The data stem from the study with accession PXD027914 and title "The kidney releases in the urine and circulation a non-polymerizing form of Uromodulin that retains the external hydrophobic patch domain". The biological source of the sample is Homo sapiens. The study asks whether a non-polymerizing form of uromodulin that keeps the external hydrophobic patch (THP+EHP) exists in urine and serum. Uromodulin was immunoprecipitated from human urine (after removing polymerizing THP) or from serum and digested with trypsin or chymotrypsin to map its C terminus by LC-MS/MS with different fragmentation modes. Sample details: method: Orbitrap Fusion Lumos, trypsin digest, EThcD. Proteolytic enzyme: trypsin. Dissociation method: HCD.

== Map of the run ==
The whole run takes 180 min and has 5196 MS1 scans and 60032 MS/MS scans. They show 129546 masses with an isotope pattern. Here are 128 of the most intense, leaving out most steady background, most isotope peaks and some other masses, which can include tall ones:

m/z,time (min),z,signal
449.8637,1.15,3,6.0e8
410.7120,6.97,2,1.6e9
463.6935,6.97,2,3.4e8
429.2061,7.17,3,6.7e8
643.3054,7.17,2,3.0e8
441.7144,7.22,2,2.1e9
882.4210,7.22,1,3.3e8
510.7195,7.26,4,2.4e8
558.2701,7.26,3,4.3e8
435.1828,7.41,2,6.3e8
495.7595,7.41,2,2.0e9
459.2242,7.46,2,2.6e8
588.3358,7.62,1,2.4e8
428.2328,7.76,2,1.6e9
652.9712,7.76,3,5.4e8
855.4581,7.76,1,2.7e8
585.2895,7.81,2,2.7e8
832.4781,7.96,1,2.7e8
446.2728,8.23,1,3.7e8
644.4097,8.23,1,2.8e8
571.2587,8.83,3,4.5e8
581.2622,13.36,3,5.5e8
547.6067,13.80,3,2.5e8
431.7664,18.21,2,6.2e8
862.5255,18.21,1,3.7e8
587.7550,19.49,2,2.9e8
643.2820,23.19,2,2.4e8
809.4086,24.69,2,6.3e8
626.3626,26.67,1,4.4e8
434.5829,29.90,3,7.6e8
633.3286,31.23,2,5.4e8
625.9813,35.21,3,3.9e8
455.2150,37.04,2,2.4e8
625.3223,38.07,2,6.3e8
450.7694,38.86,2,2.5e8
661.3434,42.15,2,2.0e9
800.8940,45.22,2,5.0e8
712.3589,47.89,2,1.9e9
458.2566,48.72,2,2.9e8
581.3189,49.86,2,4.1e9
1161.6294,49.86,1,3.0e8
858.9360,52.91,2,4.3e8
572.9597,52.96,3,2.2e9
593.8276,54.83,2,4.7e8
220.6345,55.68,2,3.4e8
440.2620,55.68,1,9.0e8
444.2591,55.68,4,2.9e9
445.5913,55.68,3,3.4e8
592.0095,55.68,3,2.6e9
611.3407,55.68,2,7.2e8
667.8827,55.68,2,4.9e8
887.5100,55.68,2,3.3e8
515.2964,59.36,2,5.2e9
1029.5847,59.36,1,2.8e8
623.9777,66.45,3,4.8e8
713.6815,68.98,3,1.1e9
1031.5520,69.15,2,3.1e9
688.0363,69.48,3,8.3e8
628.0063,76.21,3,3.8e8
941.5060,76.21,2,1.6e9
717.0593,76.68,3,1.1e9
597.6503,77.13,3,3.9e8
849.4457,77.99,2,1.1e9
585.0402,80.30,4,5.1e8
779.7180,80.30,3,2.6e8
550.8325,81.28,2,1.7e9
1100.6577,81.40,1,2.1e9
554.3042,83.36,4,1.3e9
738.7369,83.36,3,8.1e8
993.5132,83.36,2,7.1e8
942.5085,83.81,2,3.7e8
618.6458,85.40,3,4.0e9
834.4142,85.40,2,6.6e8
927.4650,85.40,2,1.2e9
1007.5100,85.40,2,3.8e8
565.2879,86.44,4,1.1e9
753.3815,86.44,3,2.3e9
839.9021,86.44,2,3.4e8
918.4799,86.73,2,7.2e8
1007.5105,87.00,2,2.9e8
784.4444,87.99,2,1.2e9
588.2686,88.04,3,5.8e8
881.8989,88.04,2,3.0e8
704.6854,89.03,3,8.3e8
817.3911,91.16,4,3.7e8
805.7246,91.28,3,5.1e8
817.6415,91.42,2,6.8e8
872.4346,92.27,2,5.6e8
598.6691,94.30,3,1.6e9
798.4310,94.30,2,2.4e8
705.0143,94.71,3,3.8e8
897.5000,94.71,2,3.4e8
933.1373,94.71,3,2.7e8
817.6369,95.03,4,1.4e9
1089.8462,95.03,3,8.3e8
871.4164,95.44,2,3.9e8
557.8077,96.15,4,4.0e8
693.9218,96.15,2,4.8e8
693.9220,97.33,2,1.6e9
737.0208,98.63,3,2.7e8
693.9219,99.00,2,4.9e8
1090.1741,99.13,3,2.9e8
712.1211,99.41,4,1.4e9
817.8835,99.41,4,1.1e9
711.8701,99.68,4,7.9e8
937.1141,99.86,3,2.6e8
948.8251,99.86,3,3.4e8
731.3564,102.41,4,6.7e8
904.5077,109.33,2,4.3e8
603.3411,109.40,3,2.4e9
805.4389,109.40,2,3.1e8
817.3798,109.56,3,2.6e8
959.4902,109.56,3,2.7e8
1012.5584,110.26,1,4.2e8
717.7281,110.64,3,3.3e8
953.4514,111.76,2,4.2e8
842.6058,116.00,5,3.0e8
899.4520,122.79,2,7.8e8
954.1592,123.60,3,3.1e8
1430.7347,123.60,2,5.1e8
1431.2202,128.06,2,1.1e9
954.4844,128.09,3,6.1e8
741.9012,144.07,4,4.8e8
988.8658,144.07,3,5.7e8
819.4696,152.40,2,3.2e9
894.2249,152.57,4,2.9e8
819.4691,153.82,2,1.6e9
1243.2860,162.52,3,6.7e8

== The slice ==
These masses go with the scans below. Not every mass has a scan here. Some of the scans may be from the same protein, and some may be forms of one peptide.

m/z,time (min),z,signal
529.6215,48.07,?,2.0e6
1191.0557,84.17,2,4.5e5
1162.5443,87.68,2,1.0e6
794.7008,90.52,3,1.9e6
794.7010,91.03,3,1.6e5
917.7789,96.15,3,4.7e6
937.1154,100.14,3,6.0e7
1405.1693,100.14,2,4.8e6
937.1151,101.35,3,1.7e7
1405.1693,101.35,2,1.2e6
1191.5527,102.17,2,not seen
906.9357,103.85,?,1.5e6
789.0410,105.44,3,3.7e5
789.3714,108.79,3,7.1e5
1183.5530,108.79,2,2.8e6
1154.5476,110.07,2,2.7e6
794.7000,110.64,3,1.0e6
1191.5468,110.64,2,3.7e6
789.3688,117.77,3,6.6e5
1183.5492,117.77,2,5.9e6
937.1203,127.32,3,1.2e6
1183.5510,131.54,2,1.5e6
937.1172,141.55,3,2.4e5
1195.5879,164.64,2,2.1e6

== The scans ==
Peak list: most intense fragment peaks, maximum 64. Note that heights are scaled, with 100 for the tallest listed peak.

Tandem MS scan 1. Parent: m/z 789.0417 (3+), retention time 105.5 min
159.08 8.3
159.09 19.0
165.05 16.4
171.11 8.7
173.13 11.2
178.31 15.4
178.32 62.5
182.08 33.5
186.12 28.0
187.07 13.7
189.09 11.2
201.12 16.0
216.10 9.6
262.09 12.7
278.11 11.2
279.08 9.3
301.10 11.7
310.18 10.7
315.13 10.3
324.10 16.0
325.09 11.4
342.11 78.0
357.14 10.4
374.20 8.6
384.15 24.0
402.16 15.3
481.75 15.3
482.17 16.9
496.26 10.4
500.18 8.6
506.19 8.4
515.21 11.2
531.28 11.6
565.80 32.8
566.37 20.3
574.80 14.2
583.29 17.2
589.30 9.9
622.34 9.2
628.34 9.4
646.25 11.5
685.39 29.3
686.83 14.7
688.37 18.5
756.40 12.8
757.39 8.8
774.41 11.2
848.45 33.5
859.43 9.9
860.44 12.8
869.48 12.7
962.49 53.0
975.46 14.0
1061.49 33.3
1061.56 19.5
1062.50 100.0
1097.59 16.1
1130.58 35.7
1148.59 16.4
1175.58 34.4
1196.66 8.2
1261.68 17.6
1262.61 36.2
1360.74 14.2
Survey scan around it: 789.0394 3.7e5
Likeliest peptide: STGKPTLYNVSLVMSDTAGTC(+57.02)Y
Reliability: 0.99
Source protein: Immunoglobulin mu heavy chain (P0DOX6)
Assigned peaks:
m/z 342.11: y(2)
m/z 962.49: b(9)
m/z 1130.58: b(11)-H2O
m/z 848.45: b(8)
m/z 182.08: y(1)
m/z 565.80: b(11)-H2O 2+
m/z 685.39: b(7)
m/z 1061.56: b(10)
m/z 688.37: int PTLYNV
m/z 1261.68: b(12)
m/z 482.17: y(4)-H2O
m/z 1148.59: b(11)
m/z 324.10: y(2)-H2O
m/z 481.75: b(9) 2+
m/z 574.80: b(11) 2+
m/z 1360.74: b(13)
m/z 531.28: b(10) 2+
m/z 189.09: b(2)
m/z 589.30: int PTLYN
m/z 622.34: b(12)-H2O 2+
m/z 374.20: b(4)
m/z 500.18: y(4)

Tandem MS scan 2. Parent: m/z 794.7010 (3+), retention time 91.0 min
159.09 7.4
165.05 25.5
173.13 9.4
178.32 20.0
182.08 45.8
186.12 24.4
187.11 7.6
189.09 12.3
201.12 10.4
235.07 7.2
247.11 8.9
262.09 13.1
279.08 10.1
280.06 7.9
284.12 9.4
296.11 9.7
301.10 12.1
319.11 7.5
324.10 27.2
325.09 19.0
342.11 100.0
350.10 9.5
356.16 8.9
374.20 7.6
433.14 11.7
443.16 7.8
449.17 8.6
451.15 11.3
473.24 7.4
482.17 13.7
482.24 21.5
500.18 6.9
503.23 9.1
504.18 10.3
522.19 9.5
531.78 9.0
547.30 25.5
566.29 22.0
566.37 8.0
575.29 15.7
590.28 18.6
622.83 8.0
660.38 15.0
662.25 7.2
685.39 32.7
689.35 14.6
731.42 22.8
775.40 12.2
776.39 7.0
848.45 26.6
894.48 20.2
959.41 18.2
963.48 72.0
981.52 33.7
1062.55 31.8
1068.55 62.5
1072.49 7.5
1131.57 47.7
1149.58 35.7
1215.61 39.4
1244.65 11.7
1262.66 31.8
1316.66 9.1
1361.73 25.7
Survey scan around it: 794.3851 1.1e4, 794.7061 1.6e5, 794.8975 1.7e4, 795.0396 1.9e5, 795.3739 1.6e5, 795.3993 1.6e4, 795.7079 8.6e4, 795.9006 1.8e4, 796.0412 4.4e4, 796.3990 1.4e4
Compared with scan 1, the neutral mass is about 16.98 Da heavier. Recurring here: scan 1's b(2), b(4), b(7), b(8), y(1), y(2) and y(4).
Likeliest peptide: STGKPTLYN(+0.98)VSLVM(+15.99)SDTAGTC(+57.02)Y
Reliability: 0.99
Source protein: Immunoglobulin mu heavy chain (P0DOX6)
Assigned peaks:
m/z 342.11: y(2)
m/z 963.48: b(9)
m/z 1131.57: b(11)-H2O
m/z 182.08: y(1)
m/z 1149.58: b(11)
m/z 685.39: b(7)
m/z 1262.66: b(12)
m/z 1062.55: b(10)
m/z 324.10: y(2)-H2O
m/z 848.45: b(8)
m/z 1361.73: b(13)
m/z 186.12: int GK
m/z 566.29: b(11)-H2O 2+
m/z 482.24: b(9) 2+
m/z 590.28: int PTLYN(+0.98)
m/z 575.29: b(11) 2+
m/z 689.35: int PTLYN(+0.98)V
m/z 482.17: y(4)-H2O
m/z 262.09: int TC(+57.02)
m/z 189.09: b(2)
m/z 301.10: int GTC(+57.02)-H2O
m/z 1244.65: b(12)-H2O
m/z 451.15: int M(+15.99)SDT
m/z 201.12: int SL
m/z 350.10: int M(+15.99)SD
m/z 173.13: int SL-CO
m/z 531.78: b(10) 2+
m/z 247.11: int VM(+15.99)
m/z 449.17: int VM(+15.99)SD
m/z 622.83: b(12)-H2O 2+
m/z 443.16: y(3)
m/z 374.20: b(4)
m/z 187.11: int VS
m/z 319.11: int GTC(+57.02)
m/z 473.24: b(9)-H2O 2+
m/z 235.07: int M(+15.99)S
m/z 500.18: y(4)

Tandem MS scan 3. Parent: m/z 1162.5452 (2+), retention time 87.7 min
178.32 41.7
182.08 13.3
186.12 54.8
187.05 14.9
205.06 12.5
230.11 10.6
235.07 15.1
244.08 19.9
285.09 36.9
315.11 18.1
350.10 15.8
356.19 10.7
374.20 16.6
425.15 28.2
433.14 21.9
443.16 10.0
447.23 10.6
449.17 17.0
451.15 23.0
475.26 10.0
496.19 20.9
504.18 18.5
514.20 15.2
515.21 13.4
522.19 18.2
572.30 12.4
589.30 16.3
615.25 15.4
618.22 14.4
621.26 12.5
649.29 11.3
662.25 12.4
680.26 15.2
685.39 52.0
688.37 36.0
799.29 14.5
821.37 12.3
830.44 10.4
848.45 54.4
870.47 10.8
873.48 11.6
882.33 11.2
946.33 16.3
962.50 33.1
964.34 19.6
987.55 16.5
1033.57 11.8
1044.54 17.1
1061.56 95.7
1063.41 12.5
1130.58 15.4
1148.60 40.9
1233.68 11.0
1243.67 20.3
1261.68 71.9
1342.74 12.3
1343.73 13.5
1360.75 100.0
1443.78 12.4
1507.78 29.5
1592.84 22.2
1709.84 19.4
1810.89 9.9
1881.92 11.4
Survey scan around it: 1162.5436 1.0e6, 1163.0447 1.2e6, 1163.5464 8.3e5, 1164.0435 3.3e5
Against scan 1, the neutral mass is about 41.03 Da lighter. The peaks in common include that scan's b(7), b(8), b(9), b(10), b(11), b(12), b(13) and y(1).
Likeliest peptide: STGKPTLYNVSLVM(+15.99)SDTAGTCY
Reliability: 0.99
Source protein: Immunoglobulin mu heavy chain (P0DOX6)
Assigned peaks:
m/z 1360.75: b(13)
m/z 1061.56: b(10)
m/z 1261.68: b(12)
m/z 186.12: int GK
m/z 848.45: b(8)
m/z 685.39: b(7)
m/z 1148.60: b(11)
m/z 285.09: y(2)
m/z 688.37: int PTLYNV
m/z 962.50: b(9)
m/z 1507.78: b(14)
m/z 425.15: y(4)-H2O
m/z 451.15: int M(+15.99)SDT
m/z 496.19: y(5)-H2O
m/z 1243.67: b(12)-H2O
m/z 964.34: y(9)
m/z 1709.84: b(16)
m/z 1044.54: b(10)-NH3
m/z 449.17: int VM(+15.99)SD
m/z 374.20: b(4)
m/z 589.30: int PTLYN
m/z 946.33: y(9)-H2O
m/z 350.10: int M(+15.99)SD
m/z 615.25: y(6)
m/z 1130.58: b(11)-H2O
m/z 514.20: y(5)
m/z 235.07: int M(+15.99)S
m/z 187.05: int TC-H2O
m/z 799.29: y(8)-H2O
m/z 1343.73: b(13)-NH3
m/z 182.08: y(1)
m/z 1063.41: y(10)
m/z 205.06: int TC
m/z 1443.78: b(14)-CH4SO
m/z 572.30: b(6)
m/z 1342.74: b(13)-H2O
m/z 1033.57: a(10)
m/z 1881.92: b(18)
m/z 1233.68: a(12)
m/z 356.19: b(4)-H2O
m/z 230.11: int TAG
m/z 447.23: int SLVM(+15.99)
m/z 830.44: b(8)-H2O
m/z 443.16: y(4)
m/z 475.26: int PTLY
m/z 1810.89: b(17)

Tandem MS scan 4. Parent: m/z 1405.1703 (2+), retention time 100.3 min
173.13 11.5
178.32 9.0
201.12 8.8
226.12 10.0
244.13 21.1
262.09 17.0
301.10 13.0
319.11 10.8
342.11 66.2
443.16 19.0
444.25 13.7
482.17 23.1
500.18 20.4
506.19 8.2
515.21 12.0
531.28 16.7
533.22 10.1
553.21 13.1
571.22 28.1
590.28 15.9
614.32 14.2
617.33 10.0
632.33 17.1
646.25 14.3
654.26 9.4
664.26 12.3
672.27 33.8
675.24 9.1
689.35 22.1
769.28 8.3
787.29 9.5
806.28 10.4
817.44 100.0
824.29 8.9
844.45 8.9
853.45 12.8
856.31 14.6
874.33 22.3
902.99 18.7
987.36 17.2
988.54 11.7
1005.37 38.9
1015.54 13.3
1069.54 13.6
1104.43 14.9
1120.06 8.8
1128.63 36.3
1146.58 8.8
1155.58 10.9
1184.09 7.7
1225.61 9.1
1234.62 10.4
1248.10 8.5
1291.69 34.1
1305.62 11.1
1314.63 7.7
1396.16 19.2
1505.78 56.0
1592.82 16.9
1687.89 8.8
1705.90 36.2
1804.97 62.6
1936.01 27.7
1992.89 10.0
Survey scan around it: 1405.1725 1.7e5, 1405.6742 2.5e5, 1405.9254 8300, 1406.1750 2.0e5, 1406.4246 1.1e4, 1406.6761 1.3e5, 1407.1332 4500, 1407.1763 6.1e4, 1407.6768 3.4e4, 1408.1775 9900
Relative to scan 2, the neutral mass is about 427.24 Da heavier. Shared peaks include that scan's y(2), y(3) and y(4).
Likeliest peptide: TVDKSTGKPTLYN(+0.98)VSLVMSDTAGTC(+57.02)Y
Reliability: 0.95
Source protein: Immunoglobulin mu heavy chain (P0DOX6)
Assigned peaks:
m/z 817.44: b(8)
m/z 342.11: y(2)
m/z 1804.97: b(17)
m/z 1505.78: b(14)
m/z 1005.37: y(9)
m/z 1128.63: b(11)
m/z 1705.90: b(16)
m/z 1291.69: b(12)
m/z 672.27: y(6)
m/z 571.22: y(5)
m/z 1936.01: b(18)
m/z 482.17: y(4)-H2O
m/z 874.33: y(8)
m/z 689.35: b(7)
m/z 244.13: int DK
m/z 500.18: y(4)
m/z 1396.16: p-H2O 2+
m/z 443.16: y(3)
m/z 902.99: b(17) 2+
m/z 987.36: y(9)-H2O
m/z 632.33: b(6)
m/z 262.09: int TC(+57.02)
m/z 1592.82: b(15)
m/z 531.28: b(5)
m/z 590.28: int PTLYN(+0.98)
m/z 1104.43: y(10)
m/z 856.31: y(8)-H2O
m/z 614.32: b(6)-H2O
m/z 444.25: b(4)
m/z 1069.54: b(20) 2+
m/z 1015.54: b(10)
m/z 553.21: y(5)-H2O
m/z 301.10: int GTC(+57.02)-H2O
m/z 853.45: b(16) 2+
m/z 173.13: a(2)
m/z 1305.62: b(25)-H2O 2+
m/z 1155.58: b(22) 2+
m/z 319.11: int GTC(+57.02)
m/z 1234.62: b(24) 2+
m/z 1992.89: y(18)
m/z 787.29: y(7)
m/z 654.26: y(6)-H2O
m/z 1225.61: b(24)-H2O 2+
m/z 844.45: b(16)-H2O 2+
m/z 1120.06: b(21) 2+
m/z 1687.89: b(16)-H2O
m/z 1146.58: b(22)-H2O 2+
m/z 201.12: b(2)
m/z 769.28: y(7)-H2O
m/z 1314.63: b(25) 2+
m/z 1184.09: b(23) 2+

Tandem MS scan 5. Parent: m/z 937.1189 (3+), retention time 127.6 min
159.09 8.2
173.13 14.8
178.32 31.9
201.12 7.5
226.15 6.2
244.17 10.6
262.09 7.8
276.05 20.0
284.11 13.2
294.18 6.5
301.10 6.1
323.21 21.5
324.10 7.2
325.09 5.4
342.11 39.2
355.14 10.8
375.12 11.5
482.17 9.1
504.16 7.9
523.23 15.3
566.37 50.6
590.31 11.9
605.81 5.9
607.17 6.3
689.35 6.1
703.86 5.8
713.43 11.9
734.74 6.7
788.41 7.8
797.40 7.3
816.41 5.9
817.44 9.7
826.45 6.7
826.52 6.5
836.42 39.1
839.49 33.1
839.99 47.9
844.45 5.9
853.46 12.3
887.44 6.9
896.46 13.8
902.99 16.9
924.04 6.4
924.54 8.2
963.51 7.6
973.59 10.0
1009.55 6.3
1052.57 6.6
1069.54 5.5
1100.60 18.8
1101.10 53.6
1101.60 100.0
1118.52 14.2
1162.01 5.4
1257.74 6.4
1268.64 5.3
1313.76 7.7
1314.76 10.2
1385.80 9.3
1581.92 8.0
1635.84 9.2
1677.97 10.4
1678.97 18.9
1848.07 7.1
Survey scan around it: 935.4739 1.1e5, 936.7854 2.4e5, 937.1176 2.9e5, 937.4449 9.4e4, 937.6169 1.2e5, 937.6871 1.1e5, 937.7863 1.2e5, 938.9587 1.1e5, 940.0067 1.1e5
Same neutral mass as scan 4, at another charge, but 27 min later. The peaks in common include scan 4's b(2), b(7), b(8), b(16) 2+, b(17) 2+, b(20) 2+ and y(2).
Likeliest peptide: TVDKSTGKPTLYN(+0.98)VSLVMSDTAGTC(+57.02)Y
Reliability: 0.85
Source protein: Immunoglobulin mu heavy chain (P0DOX6)
Assigned peaks:
m/z 342.11: y(2)
m/z 902.99: b(17) 2+
m/z 173.13: a(2)
m/z 853.46: b(16) 2+
m/z 817.44: b(8)
m/z 482.17: y(4)-H2O
m/z 788.41: b(15)-NH3 2+
m/z 201.12: b(2)
m/z 324.10: y(2)-H2O
m/z 689.35: b(7)
m/z 844.45: b(16)-H2O 2+
m/z 703.86: b(13) 2+
m/z 1069.54: b(20) 2+

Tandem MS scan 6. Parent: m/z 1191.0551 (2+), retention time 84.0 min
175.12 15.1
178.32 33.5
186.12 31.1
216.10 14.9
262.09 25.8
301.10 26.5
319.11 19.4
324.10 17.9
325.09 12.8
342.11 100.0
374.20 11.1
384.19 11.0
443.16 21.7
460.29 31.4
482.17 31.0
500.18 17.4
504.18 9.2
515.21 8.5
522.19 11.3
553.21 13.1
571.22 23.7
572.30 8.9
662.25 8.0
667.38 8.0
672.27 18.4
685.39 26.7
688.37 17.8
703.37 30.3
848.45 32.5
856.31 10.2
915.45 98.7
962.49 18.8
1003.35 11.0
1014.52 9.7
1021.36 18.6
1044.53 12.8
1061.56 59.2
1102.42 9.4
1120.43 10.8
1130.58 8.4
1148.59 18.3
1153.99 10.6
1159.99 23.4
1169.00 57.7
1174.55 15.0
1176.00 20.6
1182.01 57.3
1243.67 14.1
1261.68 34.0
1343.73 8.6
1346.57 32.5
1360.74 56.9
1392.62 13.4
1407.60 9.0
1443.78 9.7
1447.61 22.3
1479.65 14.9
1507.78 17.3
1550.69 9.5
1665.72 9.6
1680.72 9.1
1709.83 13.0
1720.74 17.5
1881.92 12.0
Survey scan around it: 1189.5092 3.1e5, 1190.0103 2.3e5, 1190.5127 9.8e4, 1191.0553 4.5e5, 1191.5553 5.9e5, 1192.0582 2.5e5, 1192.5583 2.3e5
Compared with scan 3, the neutral mass is about 57.02 Da heavier. Shared peaks include scan 3's b(9), b(10), b(11), b(12), b(13), b(14), b(16) and b(18). Moved by the same mass: that scan's y(2) to 342.11, y(4) to 500.18, y(5) to 571.22, y(6) to 672.27, y(9) to 1021.36.
Likeliest peptide: STGKPTLYNVSLVM(+15.99)SDTAGTC(+57.02)Y
Reliability: 0.99
Source protein: Immunoglobulin mu heavy chain (P0DOX6)
Assigned peaks:
m/z 342.11: y(2)
m/z 1061.56: b(10)
m/z 1360.74: b(13)
m/z 1261.68: b(12)
m/z 848.45: b(8)
m/z 186.12: int GK
m/z 482.17: y(4)-H2O
m/z 685.39: b(7)
m/z 301.10: int GTC(+57.02)-H2O
m/z 262.09: int TC(+57.02)
m/z 571.22: y(5)
m/z 443.16: y(3)
m/z 319.11: int GTC(+57.02)
m/z 962.49: b(9)
m/z 1021.36: y(9)
m/z 672.27: y(6)
m/z 1148.59: b(11)
m/z 324.10: y(2)-H2O
m/z 688.37: int PTLYNV
m/z 500.18: y(4)
m/z 1507.78: b(14)
m/z 1243.67: b(12)-H2O
m/z 553.21: y(5)-H2O
m/z 1709.83: b(16)
m/z 1044.53: b(10)-NH3
m/z 1881.92: b(18)
m/z 374.20: b(4)
m/z 1003.35: y(9)-H2O
m/z 1120.43: y(10)
m/z 856.31: y(8)-H2O
m/z 1443.78: b(14)-CH4SO
m/z 1102.42: y(10)-H2O
m/z 572.30: b(6)
m/z 1343.73: b(13)-NH3
m/z 1130.58: b(11)-H2O
m/z 667.38: b(7)-H2O

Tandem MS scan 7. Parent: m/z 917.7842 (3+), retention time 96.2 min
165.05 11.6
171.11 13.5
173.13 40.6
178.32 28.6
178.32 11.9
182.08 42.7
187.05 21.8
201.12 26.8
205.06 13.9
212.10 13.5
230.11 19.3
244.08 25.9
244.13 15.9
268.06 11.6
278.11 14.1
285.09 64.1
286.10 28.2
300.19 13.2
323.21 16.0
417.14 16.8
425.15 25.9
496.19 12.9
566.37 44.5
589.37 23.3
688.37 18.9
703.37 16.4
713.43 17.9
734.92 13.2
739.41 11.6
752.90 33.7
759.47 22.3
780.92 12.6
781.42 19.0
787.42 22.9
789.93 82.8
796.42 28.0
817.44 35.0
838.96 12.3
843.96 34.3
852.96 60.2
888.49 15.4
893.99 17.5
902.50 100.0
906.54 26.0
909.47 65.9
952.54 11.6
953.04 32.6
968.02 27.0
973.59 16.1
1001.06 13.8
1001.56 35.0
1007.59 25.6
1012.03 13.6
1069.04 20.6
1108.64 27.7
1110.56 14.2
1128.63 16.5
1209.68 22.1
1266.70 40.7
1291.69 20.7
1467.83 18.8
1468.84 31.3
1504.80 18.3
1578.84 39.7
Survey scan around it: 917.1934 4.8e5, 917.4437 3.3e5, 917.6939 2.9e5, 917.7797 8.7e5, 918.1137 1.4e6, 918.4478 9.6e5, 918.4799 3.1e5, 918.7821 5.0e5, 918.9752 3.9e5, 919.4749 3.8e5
Against scan 4, the neutral mass is about 58.00 Da lighter. Recurring here: scan 4's b(2), b(8), b(11) and b(12).
Likeliest peptide: TVDKSTGKPTLYNVSLVMSDTAGTCY
Reliability: 0.99
Source protein: Immunoglobulin mu heavy chain (P0DOX6)
Assigned peaks:
m/z 902.50: b(17) 2+
m/z 285.09: y(2)
m/z 852.96: b(16) 2+
m/z 182.08: y(1)
m/z 173.13: a(2)
m/z 817.44: b(8)
m/z 843.96: b(16)-H2O 2+
m/z 752.90: b(14) 2+
m/z 796.42: b(15) 2+
m/z 968.02: b(18) 2+
m/z 201.12: b(2)
m/z 425.15: y(4)-H2O
m/z 787.42: b(15)-H2O 2+
m/z 187.05: int TC-H2O
m/z 1291.69: b(12)
m/z 1069.04: b(20) 2+
m/z 230.11: int TAG
m/z 688.37: int PTLYNV
m/z 1504.80: b(14)
m/z 893.99: b(17)-NH3 2+
m/z 1128.63: b(11)
m/z 703.37: b(13) 2+
m/z 244.13: int DK
m/z 1110.56: b(21)-H2O 2+
m/z 278.11: int YN
m/z 205.06: int TC
m/z 212.10: int TAG-H2O
m/z 300.19: int VSL
m/z 496.19: y(5)-H2O

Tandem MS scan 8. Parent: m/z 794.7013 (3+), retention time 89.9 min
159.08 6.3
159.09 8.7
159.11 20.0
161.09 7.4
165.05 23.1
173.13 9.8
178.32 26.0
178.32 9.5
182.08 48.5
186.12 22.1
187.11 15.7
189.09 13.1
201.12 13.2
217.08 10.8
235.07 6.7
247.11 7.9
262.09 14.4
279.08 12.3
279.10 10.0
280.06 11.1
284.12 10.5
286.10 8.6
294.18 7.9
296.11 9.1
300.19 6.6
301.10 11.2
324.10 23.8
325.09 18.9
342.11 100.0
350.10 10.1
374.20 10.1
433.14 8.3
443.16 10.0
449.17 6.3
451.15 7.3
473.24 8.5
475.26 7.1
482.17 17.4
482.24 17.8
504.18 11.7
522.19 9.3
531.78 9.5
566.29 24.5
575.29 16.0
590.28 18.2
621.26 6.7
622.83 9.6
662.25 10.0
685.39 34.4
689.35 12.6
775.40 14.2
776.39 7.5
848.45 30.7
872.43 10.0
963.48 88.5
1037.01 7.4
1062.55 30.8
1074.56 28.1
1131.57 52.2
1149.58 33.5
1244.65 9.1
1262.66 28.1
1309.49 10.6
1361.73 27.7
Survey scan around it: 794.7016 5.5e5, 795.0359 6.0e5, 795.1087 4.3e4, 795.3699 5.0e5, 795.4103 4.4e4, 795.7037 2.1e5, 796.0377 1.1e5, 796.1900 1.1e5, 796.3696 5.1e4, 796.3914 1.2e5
Same precursor as scan 2. Recurring here: that scan's b(10) 2+, b(11), b(11) 2+, b(12), b(13), y(1), y(2) and y(3).
Likeliest peptide: STGKPTLYN(+0.98)VSLVM(+15.99)SDTAGTC(+57.02)Y
Reliability: 0.99
Source protein: Immunoglobulin mu heavy chain (P0DOX6)
Assigned peaks:
m/z 342.11: y(2)
m/z 963.48: b(9)
m/z 1131.57: b(11)-H2O
m/z 182.08: y(1)
m/z 685.39: b(7)
m/z 1149.58: b(11)
m/z 1062.55: b(10)
m/z 848.45: b(8)
m/z 1262.66: b(12)
m/z 1361.73: b(13)
m/z 566.29: b(11)-H2O 2+
m/z 324.10: y(2)-H2O
m/z 186.12: int GK
m/z 159.11: int VS-CO
m/z 590.28: int PTLYN(+0.98)
m/z 482.24: b(9) 2+
m/z 482.17: y(4)-H2O
m/z 575.29: b(11) 2+
m/z 187.11: int VS
m/z 262.09: int TC(+57.02)
m/z 201.12: int SL
m/z 189.09: b(2)
m/z 689.35: int PTLYN(+0.98)V
m/z 217.08: int DT
m/z 374.20: b(4)
m/z 350.10: int M(+15.99)SD
m/z 279.10: int YN(+0.98)
m/z 443.16: y(3)
m/z 173.13: int SL-CO
m/z 622.83: b(12)-H2O 2+
m/z 531.78: b(10) 2+
m/z 1244.65: b(12)-H2O
m/z 473.24: b(9)-H2O 2+
m/z 247.11: int VM(+15.99)
m/z 161.09: a(2)
m/z 451.15: int M(+15.99)SDT
m/z 475.26: int PTLY
m/z 235.07: int M(+15.99)S
m/z 300.19: int VSL
m/z 449.17: int VM(+15.99)SD
m/z 159.08: int TG

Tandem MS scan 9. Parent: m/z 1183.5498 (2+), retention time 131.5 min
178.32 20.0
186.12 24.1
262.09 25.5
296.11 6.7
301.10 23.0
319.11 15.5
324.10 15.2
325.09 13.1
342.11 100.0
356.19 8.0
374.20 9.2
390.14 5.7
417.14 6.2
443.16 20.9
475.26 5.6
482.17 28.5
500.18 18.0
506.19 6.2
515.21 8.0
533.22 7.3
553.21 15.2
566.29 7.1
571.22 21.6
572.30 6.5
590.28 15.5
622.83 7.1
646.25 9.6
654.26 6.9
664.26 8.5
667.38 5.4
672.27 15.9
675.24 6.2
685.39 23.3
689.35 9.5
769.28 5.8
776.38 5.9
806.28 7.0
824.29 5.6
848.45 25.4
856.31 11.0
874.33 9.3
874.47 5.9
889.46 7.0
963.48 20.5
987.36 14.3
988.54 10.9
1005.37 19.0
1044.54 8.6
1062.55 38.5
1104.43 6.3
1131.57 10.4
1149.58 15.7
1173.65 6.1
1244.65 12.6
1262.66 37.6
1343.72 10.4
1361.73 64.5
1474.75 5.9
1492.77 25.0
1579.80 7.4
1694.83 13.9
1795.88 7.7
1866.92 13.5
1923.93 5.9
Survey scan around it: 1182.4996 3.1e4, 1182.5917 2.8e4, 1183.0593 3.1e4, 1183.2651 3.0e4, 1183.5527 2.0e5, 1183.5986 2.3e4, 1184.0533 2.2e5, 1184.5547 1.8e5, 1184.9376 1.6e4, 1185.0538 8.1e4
Compared with scan 1, the neutral mass is about 0.98 Da heavier. Shared peaks include scan 1's b(4), b(7), b(8), y(2) and y(4). Shifted by that mass: scan 1's b(9) to 963.48, b(10) to 1062.55, b(11) to 1149.58, b(12) to 1262.66, b(13) to 1361.73.
Likeliest peptide: STGKPTLYN(+0.98)VSLVMSDTAGTC(+57.02)Y
Reliability: 0.99
Source protein: Immunoglobulin mu heavy chain (P0DOX6)
Assigned peaks:
m/z 342.11: y(2)
m/z 1361.73: b(13)
m/z 1062.55: b(10)
m/z 1262.66: b(12)
m/z 482.17: y(4)-H2O
m/z 262.09: int TC(+57.02)
m/z 848.45: b(8)
m/z 1492.77: b(14)
m/z 186.12: int GK
m/z 685.39: b(7)
m/z 301.10: int GTC(+57.02)-H2O
m/z 571.22: y(5)
m/z 443.16: y(3)
m/z 963.48: b(9)
m/z 1005.37: y(9)
m/z 500.18: y(4)
m/z 672.27: y(6)
m/z 1149.58: b(11)
m/z 319.11: int GTC(+57.02)
m/z 590.28: int PTLYN(+0.98)
m/z 324.10: y(2)-H2O
m/z 553.21: y(5)-H2O
m/z 987.36: y(9)-H2O
m/z 1694.83: b(16)
m/z 1866.92: b(18)
m/z 1244.65: b(12)-H2O
m/z 856.31: y(8)-H2O
m/z 1343.72: b(13)-H2O
m/z 1131.57: b(11)-H2O
m/z 689.35: int PTLYN(+0.98)V
m/z 874.33: y(8)
m/z 374.20: b(4)
m/z 1044.54: b(10)-H2O
m/z 356.19: b(4)-H2O
m/z 1795.88: b(17)
m/z 1579.80: b(15)
m/z 622.83: b(12)-H2O 2+
m/z 566.29: b(11)-H2O 2+
m/z 654.26: y(6)-H2O
m/z 572.30: b(6)
m/z 1104.43: y(10)
m/z 1923.93: b(19)
m/z 1474.75: b(14)-H2O
m/z 769.28: y(7)-H2O
m/z 390.14: int AGTC(+57.02)
m/z 475.26: int PTLY
m/z 667.38: b(7)-H2O

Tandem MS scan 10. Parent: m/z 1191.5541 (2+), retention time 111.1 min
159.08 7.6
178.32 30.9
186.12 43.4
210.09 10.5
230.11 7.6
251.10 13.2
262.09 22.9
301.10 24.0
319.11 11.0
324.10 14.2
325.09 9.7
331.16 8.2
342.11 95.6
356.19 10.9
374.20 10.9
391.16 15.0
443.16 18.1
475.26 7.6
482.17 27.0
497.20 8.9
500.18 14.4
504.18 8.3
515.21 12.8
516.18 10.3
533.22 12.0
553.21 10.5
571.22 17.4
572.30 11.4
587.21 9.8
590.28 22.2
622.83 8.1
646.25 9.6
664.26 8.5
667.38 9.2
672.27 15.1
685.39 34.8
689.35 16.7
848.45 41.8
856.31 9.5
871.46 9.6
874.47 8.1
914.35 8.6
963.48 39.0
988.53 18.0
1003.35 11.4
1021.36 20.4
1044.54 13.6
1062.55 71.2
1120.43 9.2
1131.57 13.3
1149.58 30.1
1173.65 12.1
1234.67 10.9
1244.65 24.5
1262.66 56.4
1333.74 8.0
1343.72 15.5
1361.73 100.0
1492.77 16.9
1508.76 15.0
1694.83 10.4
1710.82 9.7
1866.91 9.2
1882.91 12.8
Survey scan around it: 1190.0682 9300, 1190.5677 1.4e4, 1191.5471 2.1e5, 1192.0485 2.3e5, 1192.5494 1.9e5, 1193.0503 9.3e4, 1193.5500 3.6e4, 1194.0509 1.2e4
The same neutral mass as scan 8, in a different charge state, but 21 min later. Recurring here: that scan's b(8), b(9), b(10), b(11), b(12), b(13), y(2) and y(3).
Likeliest peptide: STGKPTLYN(+0.98)VSLVM(+15.99)SDTAGTC(+57.02)Y
Reliability: 0.90
Source protein: Immunoglobulin mu heavy chain (P0DOX6)
Assigned peaks:
m/z 1361.73: b(13)
m/z 342.11: y(2)
m/z 1062.55: b(10)
m/z 1262.66: b(12)
m/z 186.12: int GK
m/z 848.45: b(8)
m/z 963.48: b(9)
m/z 685.39: b(7)
m/z 1149.58: b(11)
m/z 482.17: y(4)-H2O
m/z 1244.65: b(12)-H2O
m/z 301.10: int GTC(+57.02)-H2O
m/z 262.09: int TC(+57.02)
m/z 590.28: int PTLYN(+0.98)
m/z 1021.36: y(9)
m/z 443.16: y(3)
m/z 571.22: y(5)
m/z 689.35: int PTLYN(+0.98)V
m/z 1343.72: b(13)-H2O
m/z 672.27: y(6)
m/z 1508.76: b(14)
m/z 500.18: y(4)
m/z 324.10: y(2)-H2O
m/z 1044.54: b(10)-H2O
m/z 1131.57: b(11)-H2O
m/z 1882.91: b(18)
m/z 1003.35: y(9)-H2O
m/z 572.30: b(6)
m/z 319.11: int GTC(+57.02)
m/z 1234.67: a(12)
m/z 374.20: b(4)
m/z 356.19: b(4)-H2O
m/z 553.21: y(5)-H2O
m/z 1710.82: b(16)
m/z 856.31: y(8)-H2O
m/z 667.38: b(7)-H2O
m/z 1120.43: y(10)
m/z 331.16: int TAGT
m/z 622.83: b(12)-H2O 2+
m/z 1333.74: a(13)
m/z 159.08: int TG
m/z 230.11: int TAG
m/z 475.26: int PTLY

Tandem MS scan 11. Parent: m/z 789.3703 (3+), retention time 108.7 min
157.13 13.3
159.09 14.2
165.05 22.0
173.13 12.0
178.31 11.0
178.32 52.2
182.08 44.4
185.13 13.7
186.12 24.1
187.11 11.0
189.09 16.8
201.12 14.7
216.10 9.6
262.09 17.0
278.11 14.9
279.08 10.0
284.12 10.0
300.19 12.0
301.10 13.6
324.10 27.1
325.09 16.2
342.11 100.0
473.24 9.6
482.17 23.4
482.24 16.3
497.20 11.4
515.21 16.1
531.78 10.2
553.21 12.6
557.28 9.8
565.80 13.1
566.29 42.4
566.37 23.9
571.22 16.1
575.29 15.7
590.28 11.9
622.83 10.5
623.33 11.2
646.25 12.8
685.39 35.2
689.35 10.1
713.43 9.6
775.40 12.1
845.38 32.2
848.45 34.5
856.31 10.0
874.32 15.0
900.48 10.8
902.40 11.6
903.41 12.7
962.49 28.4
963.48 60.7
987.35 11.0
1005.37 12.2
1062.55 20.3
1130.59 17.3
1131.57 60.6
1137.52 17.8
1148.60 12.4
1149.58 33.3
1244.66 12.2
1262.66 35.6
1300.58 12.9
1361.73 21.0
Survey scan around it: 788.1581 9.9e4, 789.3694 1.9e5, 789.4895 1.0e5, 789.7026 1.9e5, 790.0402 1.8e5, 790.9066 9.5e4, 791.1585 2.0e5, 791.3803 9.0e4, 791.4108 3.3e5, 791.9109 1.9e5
The same neutral mass as scan 9, in a different charge state, but 23 min earlier. The peaks in common include that scan's b(10), b(11), b(12), b(13), y(2), y(5), y(8) and y(9).
Likeliest peptide: STGKPTLYN(+0.98)VSLVMSDTAGTC(+57.02)Y
Reliability: 0.99
Source protein: Immunoglobulin mu heavy chain (P0DOX6)
Assigned peaks:
m/z 342.11: y(2)
m/z 963.48: b(9)
m/z 1131.57: b(11)-H2O
m/z 182.08: y(1)
m/z 566.29: b(11)-H2O 2+
m/z 1262.66: b(12)
m/z 685.39: b(7)
m/z 848.45: b(8)
m/z 1149.58: b(11)
m/z 324.10: y(2)-H2O
m/z 186.12: int GK
m/z 482.17: y(4)-H2O
m/z 1361.73: b(13)
m/z 1062.55: b(10)
m/z 262.09: int TC(+57.02)
m/z 189.09: b(2)
m/z 482.24: b(9) 2+
m/z 571.22: y(5)
m/z 575.29: b(11) 2+
m/z 874.32: y(8)
m/z 201.12: int SL
m/z 553.21: y(5)-H2O
m/z 1005.37: y(9)
m/z 1244.66: b(12)-H2O
m/z 173.13: int SL-CO
m/z 300.19: int VSL
m/z 590.28: int PTLYN(+0.98)
m/z 623.33: b(12)-H2O 2+ isotope
m/z 987.35: y(9)-H2O
m/z 187.11: int VS
m/z 622.83: b(12)-H2O 2+
m/z 531.78: b(10) 2+
m/z 689.35: int PTLYN(+0.98)V
m/z 856.31: y(8)-H2O
m/z 473.24: b(9)-H2O 2+

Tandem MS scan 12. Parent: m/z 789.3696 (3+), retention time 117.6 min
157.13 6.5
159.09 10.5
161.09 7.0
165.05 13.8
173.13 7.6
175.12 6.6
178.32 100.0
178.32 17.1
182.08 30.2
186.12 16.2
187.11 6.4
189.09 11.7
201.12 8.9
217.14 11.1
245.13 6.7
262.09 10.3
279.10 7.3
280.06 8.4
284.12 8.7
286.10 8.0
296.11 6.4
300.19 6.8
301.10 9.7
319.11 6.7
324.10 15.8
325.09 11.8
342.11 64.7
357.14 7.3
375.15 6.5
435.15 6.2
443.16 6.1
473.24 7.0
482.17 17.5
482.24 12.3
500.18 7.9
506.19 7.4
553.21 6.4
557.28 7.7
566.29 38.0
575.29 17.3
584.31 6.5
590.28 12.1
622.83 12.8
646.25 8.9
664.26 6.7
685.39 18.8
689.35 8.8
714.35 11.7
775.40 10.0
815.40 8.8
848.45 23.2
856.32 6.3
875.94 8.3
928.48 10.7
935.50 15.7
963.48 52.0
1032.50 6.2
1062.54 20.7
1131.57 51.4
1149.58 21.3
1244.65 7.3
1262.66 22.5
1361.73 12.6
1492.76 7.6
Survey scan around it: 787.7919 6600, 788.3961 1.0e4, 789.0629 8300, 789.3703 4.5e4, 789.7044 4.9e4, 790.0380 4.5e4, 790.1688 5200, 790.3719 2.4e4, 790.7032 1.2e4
The same neutral mass as scan 9, in a different charge state, but 14 min earlier. The peaks in common include that scan's b(10), b(11), b(12), b(13), b(14), y(2), y(3) and y(4).
Likeliest peptide: STGKPTLYN(+0.98)VSLVMSDTAGTC(+57.02)Y
Reliability: 0.99
Source protein: Immunoglobulin mu heavy chain (P0DOX6)
Assigned peaks:
m/z 342.11: y(2)
m/z 963.48: b(9)
m/z 1131.57: b(11)-H2O
m/z 566.29: b(11)-H2O 2+
m/z 182.08: y(1)
m/z 848.45: b(8)
m/z 1262.66: b(12)
m/z 1149.58: b(11)
m/z 1062.54: b(10)
m/z 685.39: b(7)
m/z 482.17: y(4)-H2O
m/z 575.29: b(11) 2+
m/z 186.12: int GK
m/z 324.10: y(2)-H2O
m/z 622.83: b(12)-H2O 2+
m/z 1361.73: b(13)
m/z 482.24: b(9) 2+
m/z 590.28: int PTLYN(+0.98)
m/z 189.09: b(2)
m/z 262.09: int TC(+57.02)
m/z 301.10: int GTC(+57.02)-H2O
m/z 201.12: int SL
m/z 689.35: int PTLYN(+0.98)V
m/z 500.18: y(4)
m/z 173.13: int SL-CO
m/z 1492.76: b(14)
m/z 279.10: int YN(+0.98)
m/z 1244.65: b(12)-H2O
m/z 473.24: b(9)-H2O 2+
m/z 161.09: a(2)
m/z 300.19: int VSL
m/z 319.11: int GTC(+57.02)
m/z 375.15: int SDTA
m/z 187.11: int VS
m/z 553.21: y(5)-H2O
m/z 856.32: y(8)-H2O
m/z 435.15: int MSDT
m/z 443.16: y(3)

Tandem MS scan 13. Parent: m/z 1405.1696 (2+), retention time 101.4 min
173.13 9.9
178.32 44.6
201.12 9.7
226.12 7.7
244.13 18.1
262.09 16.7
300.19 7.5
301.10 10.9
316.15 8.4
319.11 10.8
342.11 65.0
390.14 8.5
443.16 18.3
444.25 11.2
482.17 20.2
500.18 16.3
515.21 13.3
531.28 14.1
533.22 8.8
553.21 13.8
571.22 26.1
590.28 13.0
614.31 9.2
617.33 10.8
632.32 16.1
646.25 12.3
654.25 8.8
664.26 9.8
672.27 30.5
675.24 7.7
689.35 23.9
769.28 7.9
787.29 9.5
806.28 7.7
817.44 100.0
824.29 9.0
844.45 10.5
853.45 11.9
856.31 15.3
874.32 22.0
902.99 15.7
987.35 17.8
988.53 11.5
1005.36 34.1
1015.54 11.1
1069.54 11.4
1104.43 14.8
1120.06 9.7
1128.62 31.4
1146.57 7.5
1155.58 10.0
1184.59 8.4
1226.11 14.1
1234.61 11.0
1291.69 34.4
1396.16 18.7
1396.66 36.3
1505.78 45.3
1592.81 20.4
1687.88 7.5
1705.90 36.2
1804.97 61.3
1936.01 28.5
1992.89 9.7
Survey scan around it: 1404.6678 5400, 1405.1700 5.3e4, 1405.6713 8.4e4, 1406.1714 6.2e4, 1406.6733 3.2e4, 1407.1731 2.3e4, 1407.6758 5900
The same precursor as scan 4. The peaks in common include that scan's y(4), y(5), y(6), y(7), y(8), y(9), y(10) and y(18).
Likeliest peptide: TVDKSTGKPTLYN(+0.98)VSLVMSDTAGTC(+57.02)Y
Reliability: 0.95
Source protein: Immunoglobulin mu heavy chain (P0DOX6)
Assigned peaks:
m/z 817.44: b(8)
m/z 342.11: y(2)
m/z 1804.97: b(17)
m/z 1505.78: b(14)
m/z 1396.66: p-NH3 2+
m/z 1705.90: b(16)
m/z 1291.69: b(12)
m/z 1005.36: y(9)
m/z 1128.62: b(11)
m/z 672.27: y(6)
m/z 1936.01: b(18)
m/z 571.22: y(5)
m/z 689.35: b(7)
m/z 874.32: y(8)
m/z 1592.81: b(15)
m/z 482.17: y(4)-H2O
m/z 1396.16: p-H2O 2+
m/z 443.16: y(3)
m/z 244.13: int DK
m/z 987.35: y(9)-H2O
m/z 262.09: int TC(+57.02)
m/z 500.18: y(4)
m/z 632.32: b(6)
m/z 902.99: b(17) 2+
m/z 856.31: y(8)-H2O
m/z 1104.43: y(10)
m/z 1226.11: b(24)-NH3 2+
m/z 531.28: b(5)
m/z 553.21: y(5)-H2O
m/z 590.28: int PTLYN(+0.98)
m/z 853.45: b(16) 2+
m/z 1069.54: b(20) 2+
m/z 444.25: b(4)
m/z 1015.54: b(10)
m/z 1234.61: b(24) 2+
m/z 301.10: int GTC(+57.02)-H2O
m/z 319.11: int GTC(+57.02)
m/z 844.45: b(16)-H2O 2+
m/z 1155.58: b(22) 2+
m/z 173.13: a(2)
m/z 201.12: b(2)
m/z 1120.06: b(21) 2+
m/z 1992.89: y(18)
m/z 787.29: y(7)
m/z 614.31: b(6)-H2O
m/z 654.25: y(6)-H2O
m/z 390.14: int AGTC(+57.02)
m/z 316.15: b(3)
m/z 769.28: y(7)-H2O
m/z 1146.57: b(22)-H2O 2+
m/z 300.19: int VSL
m/z 1687.88: b(16)-H2O

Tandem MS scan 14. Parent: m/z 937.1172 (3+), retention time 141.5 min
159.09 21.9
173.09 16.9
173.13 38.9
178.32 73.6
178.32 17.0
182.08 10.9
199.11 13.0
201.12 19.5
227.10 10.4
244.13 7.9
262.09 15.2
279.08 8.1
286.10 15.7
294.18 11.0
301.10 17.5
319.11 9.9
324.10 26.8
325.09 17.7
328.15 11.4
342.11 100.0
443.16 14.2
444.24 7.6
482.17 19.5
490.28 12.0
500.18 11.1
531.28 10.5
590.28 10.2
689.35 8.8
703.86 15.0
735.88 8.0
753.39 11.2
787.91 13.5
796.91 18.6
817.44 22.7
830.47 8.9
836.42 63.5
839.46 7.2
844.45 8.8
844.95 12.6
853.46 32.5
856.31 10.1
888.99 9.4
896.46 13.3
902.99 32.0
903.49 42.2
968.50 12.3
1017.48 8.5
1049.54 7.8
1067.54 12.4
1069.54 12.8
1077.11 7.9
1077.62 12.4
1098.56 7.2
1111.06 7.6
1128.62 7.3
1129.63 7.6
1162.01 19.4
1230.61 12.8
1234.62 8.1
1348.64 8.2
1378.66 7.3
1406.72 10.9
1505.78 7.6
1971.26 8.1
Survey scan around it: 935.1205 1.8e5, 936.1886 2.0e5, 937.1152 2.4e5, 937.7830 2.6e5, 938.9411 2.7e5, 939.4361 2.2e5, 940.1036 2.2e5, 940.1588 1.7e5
The same neutral mass as scan 4, at another charge, but 41 min later. The peaks in common include that scan's b(14), b(16) 2+, b(17) 2+, b(20) 2+, b(24) 2+, y(2), y(3) and y(4).
Likeliest peptide: TVDKSTGKPTLYN(+0.98)VSLVMSDTAGTC(+57.02)Y
Reliability: 0.95
Source protein: Immunoglobulin mu heavy chain (P0DOX6)
Assigned peaks:
m/z 342.11: y(2)
m/z 903.49: b(17) 2+ isotope
m/z 173.13: a(2)
m/z 853.46: b(16) 2+
m/z 902.99: b(17) 2+
m/z 324.10: y(2)-H2O
m/z 817.44: b(8)
m/z 482.17: y(4)-H2O
m/z 201.12: b(2)
m/z 796.91: b(15) 2+
m/z 301.10: int GTC(+57.02)-H2O
m/z 173.09: int TA
m/z 262.09: int TC(+57.02)
m/z 703.86: b(13) 2+
m/z 443.16: y(3)
m/z 787.91: b(15)-H2O 2+
m/z 199.11: int PT
m/z 1069.54: b(20) 2+
m/z 844.95: b(16)-NH3 2+
m/z 968.50: b(18) 2+
m/z 753.39: b(14) 2+
m/z 500.18: y(4)
m/z 182.08: y(1)
m/z 1406.72: b(13)
m/z 531.28: b(5)
m/z 590.28: int PTLYN(+0.98)
m/z 856.31: y(8)-H2O
m/z 319.11: int GTC(+57.02)
m/z 844.45: b(16)-H2O 2+
m/z 689.35: b(7)
m/z 1234.62: b(24) 2+
m/z 244.13: int DK
m/z 444.24: b(4)
m/z 1111.06: b(21)-H2O 2+
m/z 1505.78: b(14)
m/z 1129.63: b(11) isotope
m/z 1128.62: b(11)

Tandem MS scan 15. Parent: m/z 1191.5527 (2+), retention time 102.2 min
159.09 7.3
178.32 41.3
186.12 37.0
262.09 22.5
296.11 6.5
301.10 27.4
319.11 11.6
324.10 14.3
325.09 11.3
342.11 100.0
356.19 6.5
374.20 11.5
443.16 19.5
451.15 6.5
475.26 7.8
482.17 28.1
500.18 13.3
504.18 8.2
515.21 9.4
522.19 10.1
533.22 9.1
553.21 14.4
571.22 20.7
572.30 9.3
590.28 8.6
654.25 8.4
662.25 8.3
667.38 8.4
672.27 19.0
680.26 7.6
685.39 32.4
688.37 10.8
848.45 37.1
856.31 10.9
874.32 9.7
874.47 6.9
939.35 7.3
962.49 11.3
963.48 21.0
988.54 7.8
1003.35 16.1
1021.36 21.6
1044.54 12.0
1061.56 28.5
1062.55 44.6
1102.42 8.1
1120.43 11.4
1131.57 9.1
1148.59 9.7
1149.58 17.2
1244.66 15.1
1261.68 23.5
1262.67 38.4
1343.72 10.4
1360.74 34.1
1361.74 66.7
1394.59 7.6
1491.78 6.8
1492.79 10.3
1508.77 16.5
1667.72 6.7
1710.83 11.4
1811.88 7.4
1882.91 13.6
Same precursor as scan 10, but 9 min earlier. Shared peaks include scan 10's b(18), y(2), y(3), y(4), y(5), y(6), y(9) and y(10).
Likeliest peptide: STGKPTLYN(+0.98)VSLVM(+15.99)SDTAGTC(+57.02)Y
Reliability: 0.95
Source protein: Immunoglobulin mu heavy chain (P0DOX6)
Assigned peaks:
m/z 342.11: y(2)
m/z 1361.74: b(13)
m/z 1062.55: b(10)
m/z 1262.67: b(12)
m/z 848.45: b(8)
m/z 186.12: int GK
m/z 685.39: b(7)
m/z 482.17: y(4)-H2O
m/z 301.10: int GTC(+57.02)-H2O
m/z 262.09: int TC(+57.02)
m/z 1021.36: y(9)
m/z 963.48: b(9)
m/z 571.22: y(5)
m/z 443.16: y(3)
m/z 672.27: y(6)
m/z 1149.58: b(11)
m/z 1508.77: b(14)
m/z 1003.35: y(9)-H2O
m/z 1244.66: b(12)-H2O
m/z 553.21: y(5)-H2O
m/z 324.10: y(2)-H2O
m/z 1882.91: b(18)
m/z 500.18: y(4)
m/z 1044.54: b(10)-H2O
m/z 319.11: int GTC(+57.02)
m/z 374.20: b(4)
m/z 1710.83: b(16)
m/z 1120.43: y(10)
m/z 856.31: y(8)-H2O
m/z 1343.72: b(13)-H2O
m/z 874.32: y(8)
m/z 572.30: b(6)
m/z 1131.57: b(11)-H2O
m/z 590.28: int PTLYN(+0.98)
m/z 654.25: y(6)-H2O
m/z 667.38: b(7)-H2O
m/z 1102.42: y(10)-H2O
m/z 475.26: int PTLY
m/z 1811.88: b(17)
m/z 451.15: int M(+15.99)SDT
m/z 356.19: b(4)-H2O

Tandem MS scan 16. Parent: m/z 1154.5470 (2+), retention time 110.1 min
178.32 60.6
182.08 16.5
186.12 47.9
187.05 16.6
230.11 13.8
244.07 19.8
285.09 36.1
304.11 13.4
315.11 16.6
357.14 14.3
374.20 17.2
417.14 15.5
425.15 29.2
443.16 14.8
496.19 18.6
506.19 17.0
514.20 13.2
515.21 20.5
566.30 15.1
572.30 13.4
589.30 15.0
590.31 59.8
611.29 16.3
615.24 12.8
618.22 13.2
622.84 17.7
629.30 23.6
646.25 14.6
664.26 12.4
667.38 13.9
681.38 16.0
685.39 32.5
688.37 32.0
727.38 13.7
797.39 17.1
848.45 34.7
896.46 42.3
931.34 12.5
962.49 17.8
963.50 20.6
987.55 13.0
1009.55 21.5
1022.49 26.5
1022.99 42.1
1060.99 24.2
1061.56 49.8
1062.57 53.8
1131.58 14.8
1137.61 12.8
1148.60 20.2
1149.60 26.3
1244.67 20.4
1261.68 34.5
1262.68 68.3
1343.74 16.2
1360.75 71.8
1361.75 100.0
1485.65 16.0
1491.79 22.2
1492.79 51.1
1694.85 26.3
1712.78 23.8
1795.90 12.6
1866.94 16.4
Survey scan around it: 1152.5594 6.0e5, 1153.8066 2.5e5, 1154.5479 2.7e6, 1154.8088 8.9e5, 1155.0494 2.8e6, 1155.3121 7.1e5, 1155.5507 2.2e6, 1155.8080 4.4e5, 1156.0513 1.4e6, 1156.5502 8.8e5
Relative to scan 1, this peptide measures about 57.02 Da lighter. The peaks in common include that scan's b(7), b(8), b(9), b(10), b(11), b(12), b(13) and y(1). Shifted by that mass: that scan's y(2) to 285.09, y(4) to 443.16.
Likeliest peptide: STGKPTLYNVSLVMSDTAGTCY
Reliability: 0.99
Source protein: Immunoglobulin mu heavy chain (P0DOX6)
Assigned peaks:
m/z 1361.75: b(13) isotope
m/z 1360.75: b(13)
m/z 1062.57: b(10) isotope
m/z 1061.56: b(10)
m/z 1022.99: y(19)-H2O 2+
m/z 285.09: y(2)
m/z 848.45: b(8)
m/z 1261.68: b(12)
m/z 685.39: b(7)
m/z 688.37: int PTLYNV
m/z 425.15: y(4)-H2O
m/z 1149.60: b(11) isotope
m/z 1491.79: b(14)
m/z 963.50: b(9) isotope
m/z 1148.60: b(11)
m/z 496.19: y(5)-H2O
m/z 962.49: b(9)
m/z 374.20: b(4)
m/z 182.08: y(1)
m/z 589.30: int PTLYN
m/z 443.16: y(4)
m/z 667.38: b(7)-H2O
m/z 230.11: int TAG
m/z 304.11: int SDT
m/z 572.30: b(6)
m/z 514.20: y(5)
m/z 615.24: y(6)

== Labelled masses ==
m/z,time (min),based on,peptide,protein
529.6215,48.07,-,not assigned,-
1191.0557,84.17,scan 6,STGKPTLYNVSLVM(+15.99)SDTAGTC(+57.02)Y,Immunoglobulin mu heavy chain (P0DOX6)
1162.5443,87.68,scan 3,STGKPTLYNVSLVM(+15.99)SDTAGTCY,Immunoglobulin mu heavy chain (P0DOX6)
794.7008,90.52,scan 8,STGKPTLYN(+0.98)VSLVM(+15.99)SDTAGTC(+57.02)Y,Immunoglobulin mu heavy chain (P0DOX6)
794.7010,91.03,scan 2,STGKPTLYN(+0.98)VSLVM(+15.99)SDTAGTC(+57.02)Y,Immunoglobulin mu heavy chain (P0DOX6)
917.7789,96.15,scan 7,TVDKSTGKPTLYNVSLVMSDTAGTCY,Immunoglobulin mu heavy chain (P0DOX6)
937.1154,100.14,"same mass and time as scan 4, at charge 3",TVDKSTGKPTLYN(+0.98)VSLVMSDTAGTC(+57.02)Y,Immunoglobulin mu heavy chain (P0DOX6)
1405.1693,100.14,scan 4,TVDKSTGKPTLYN(+0.98)VSLVMSDTAGTC(+57.02)Y,Immunoglobulin mu heavy chain (P0DOX6)
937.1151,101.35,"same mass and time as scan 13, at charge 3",TVDKSTGKPTLYN(+0.98)VSLVMSDTAGTC(+57.02)Y,Immunoglobulin mu heavy chain (P0DOX6)
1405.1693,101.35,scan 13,TVDKSTGKPTLYN(+0.98)VSLVMSDTAGTC(+57.02)Y,Immunoglobulin mu heavy chain (P0DOX6)
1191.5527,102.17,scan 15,STGKPTLYN(+0.98)VSLVM(+15.99)SDTAGTC(+57.02)Y,Immunoglobulin mu heavy chain (P0DOX6)
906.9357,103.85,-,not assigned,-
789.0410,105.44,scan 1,STGKPTLYNVSLVMSDTAGTC(+57.02)Y,Immunoglobulin mu heavy chain (P0DOX6)
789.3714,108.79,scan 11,STGKPTLYN(+0.98)VSLVMSDTAGTC(+57.02)Y,Immunoglobulin mu heavy chain (P0DOX6)
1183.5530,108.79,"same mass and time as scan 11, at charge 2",STGKPTLYN(+0.98)VSLVMSDTAGTC(+57.02)Y,Immunoglobulin mu heavy chain (P0DOX6)
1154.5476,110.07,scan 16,STGKPTLYNVSLVMSDTAGTCY,Immunoglobulin mu heavy chain (P0DOX6)
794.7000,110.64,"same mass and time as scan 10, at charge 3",STGKPTLYN(+0.98)VSLVM(+15.99)SDTAGTC(+57.02)Y,Immunoglobulin mu heavy chain (P0DOX6)
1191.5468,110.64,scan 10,STGKPTLYN(+0.98)VSLVM(+15.99)SDTAGTC(+57.02)Y,Immunoglobulin mu heavy chain (P0DOX6)
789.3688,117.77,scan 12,STGKPTLYN(+0.98)VSLVMSDTAGTC(+57.02)Y,Immunoglobulin mu heavy chain (P0DOX6)
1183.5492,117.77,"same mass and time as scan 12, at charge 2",STGKPTLYN(+0.98)VSLVMSDTAGTC(+57.02)Y,Immunoglobulin mu heavy chain (P0DOX6)
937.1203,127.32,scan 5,TVDKSTGKPTLYN(+0.98)VSLVMSDTAGTC(+57.02)Y,Immunoglobulin mu heavy chain (P0DOX6)
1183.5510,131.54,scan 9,STGKPTLYN(+0.98)VSLVMSDTAGTC(+57.02)Y,Immunoglobulin mu heavy chain (P0DOX6)
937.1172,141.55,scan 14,TVDKSTGKPTLYN(+0.98)VSLVMSDTAGTC(+57.02)Y,Immunoglobulin mu heavy chain (P0DOX6)
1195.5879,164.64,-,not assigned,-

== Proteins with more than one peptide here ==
- Scans 1, 2, 3, 4, 5, 6, 7, 8, 9, 10, 11, 12, 13, 14, 15 and 16: 2 peptides of Immunoglobulin mu heavy chain (P0DOX6). These scans cover residues 551-576 of its 576 residues.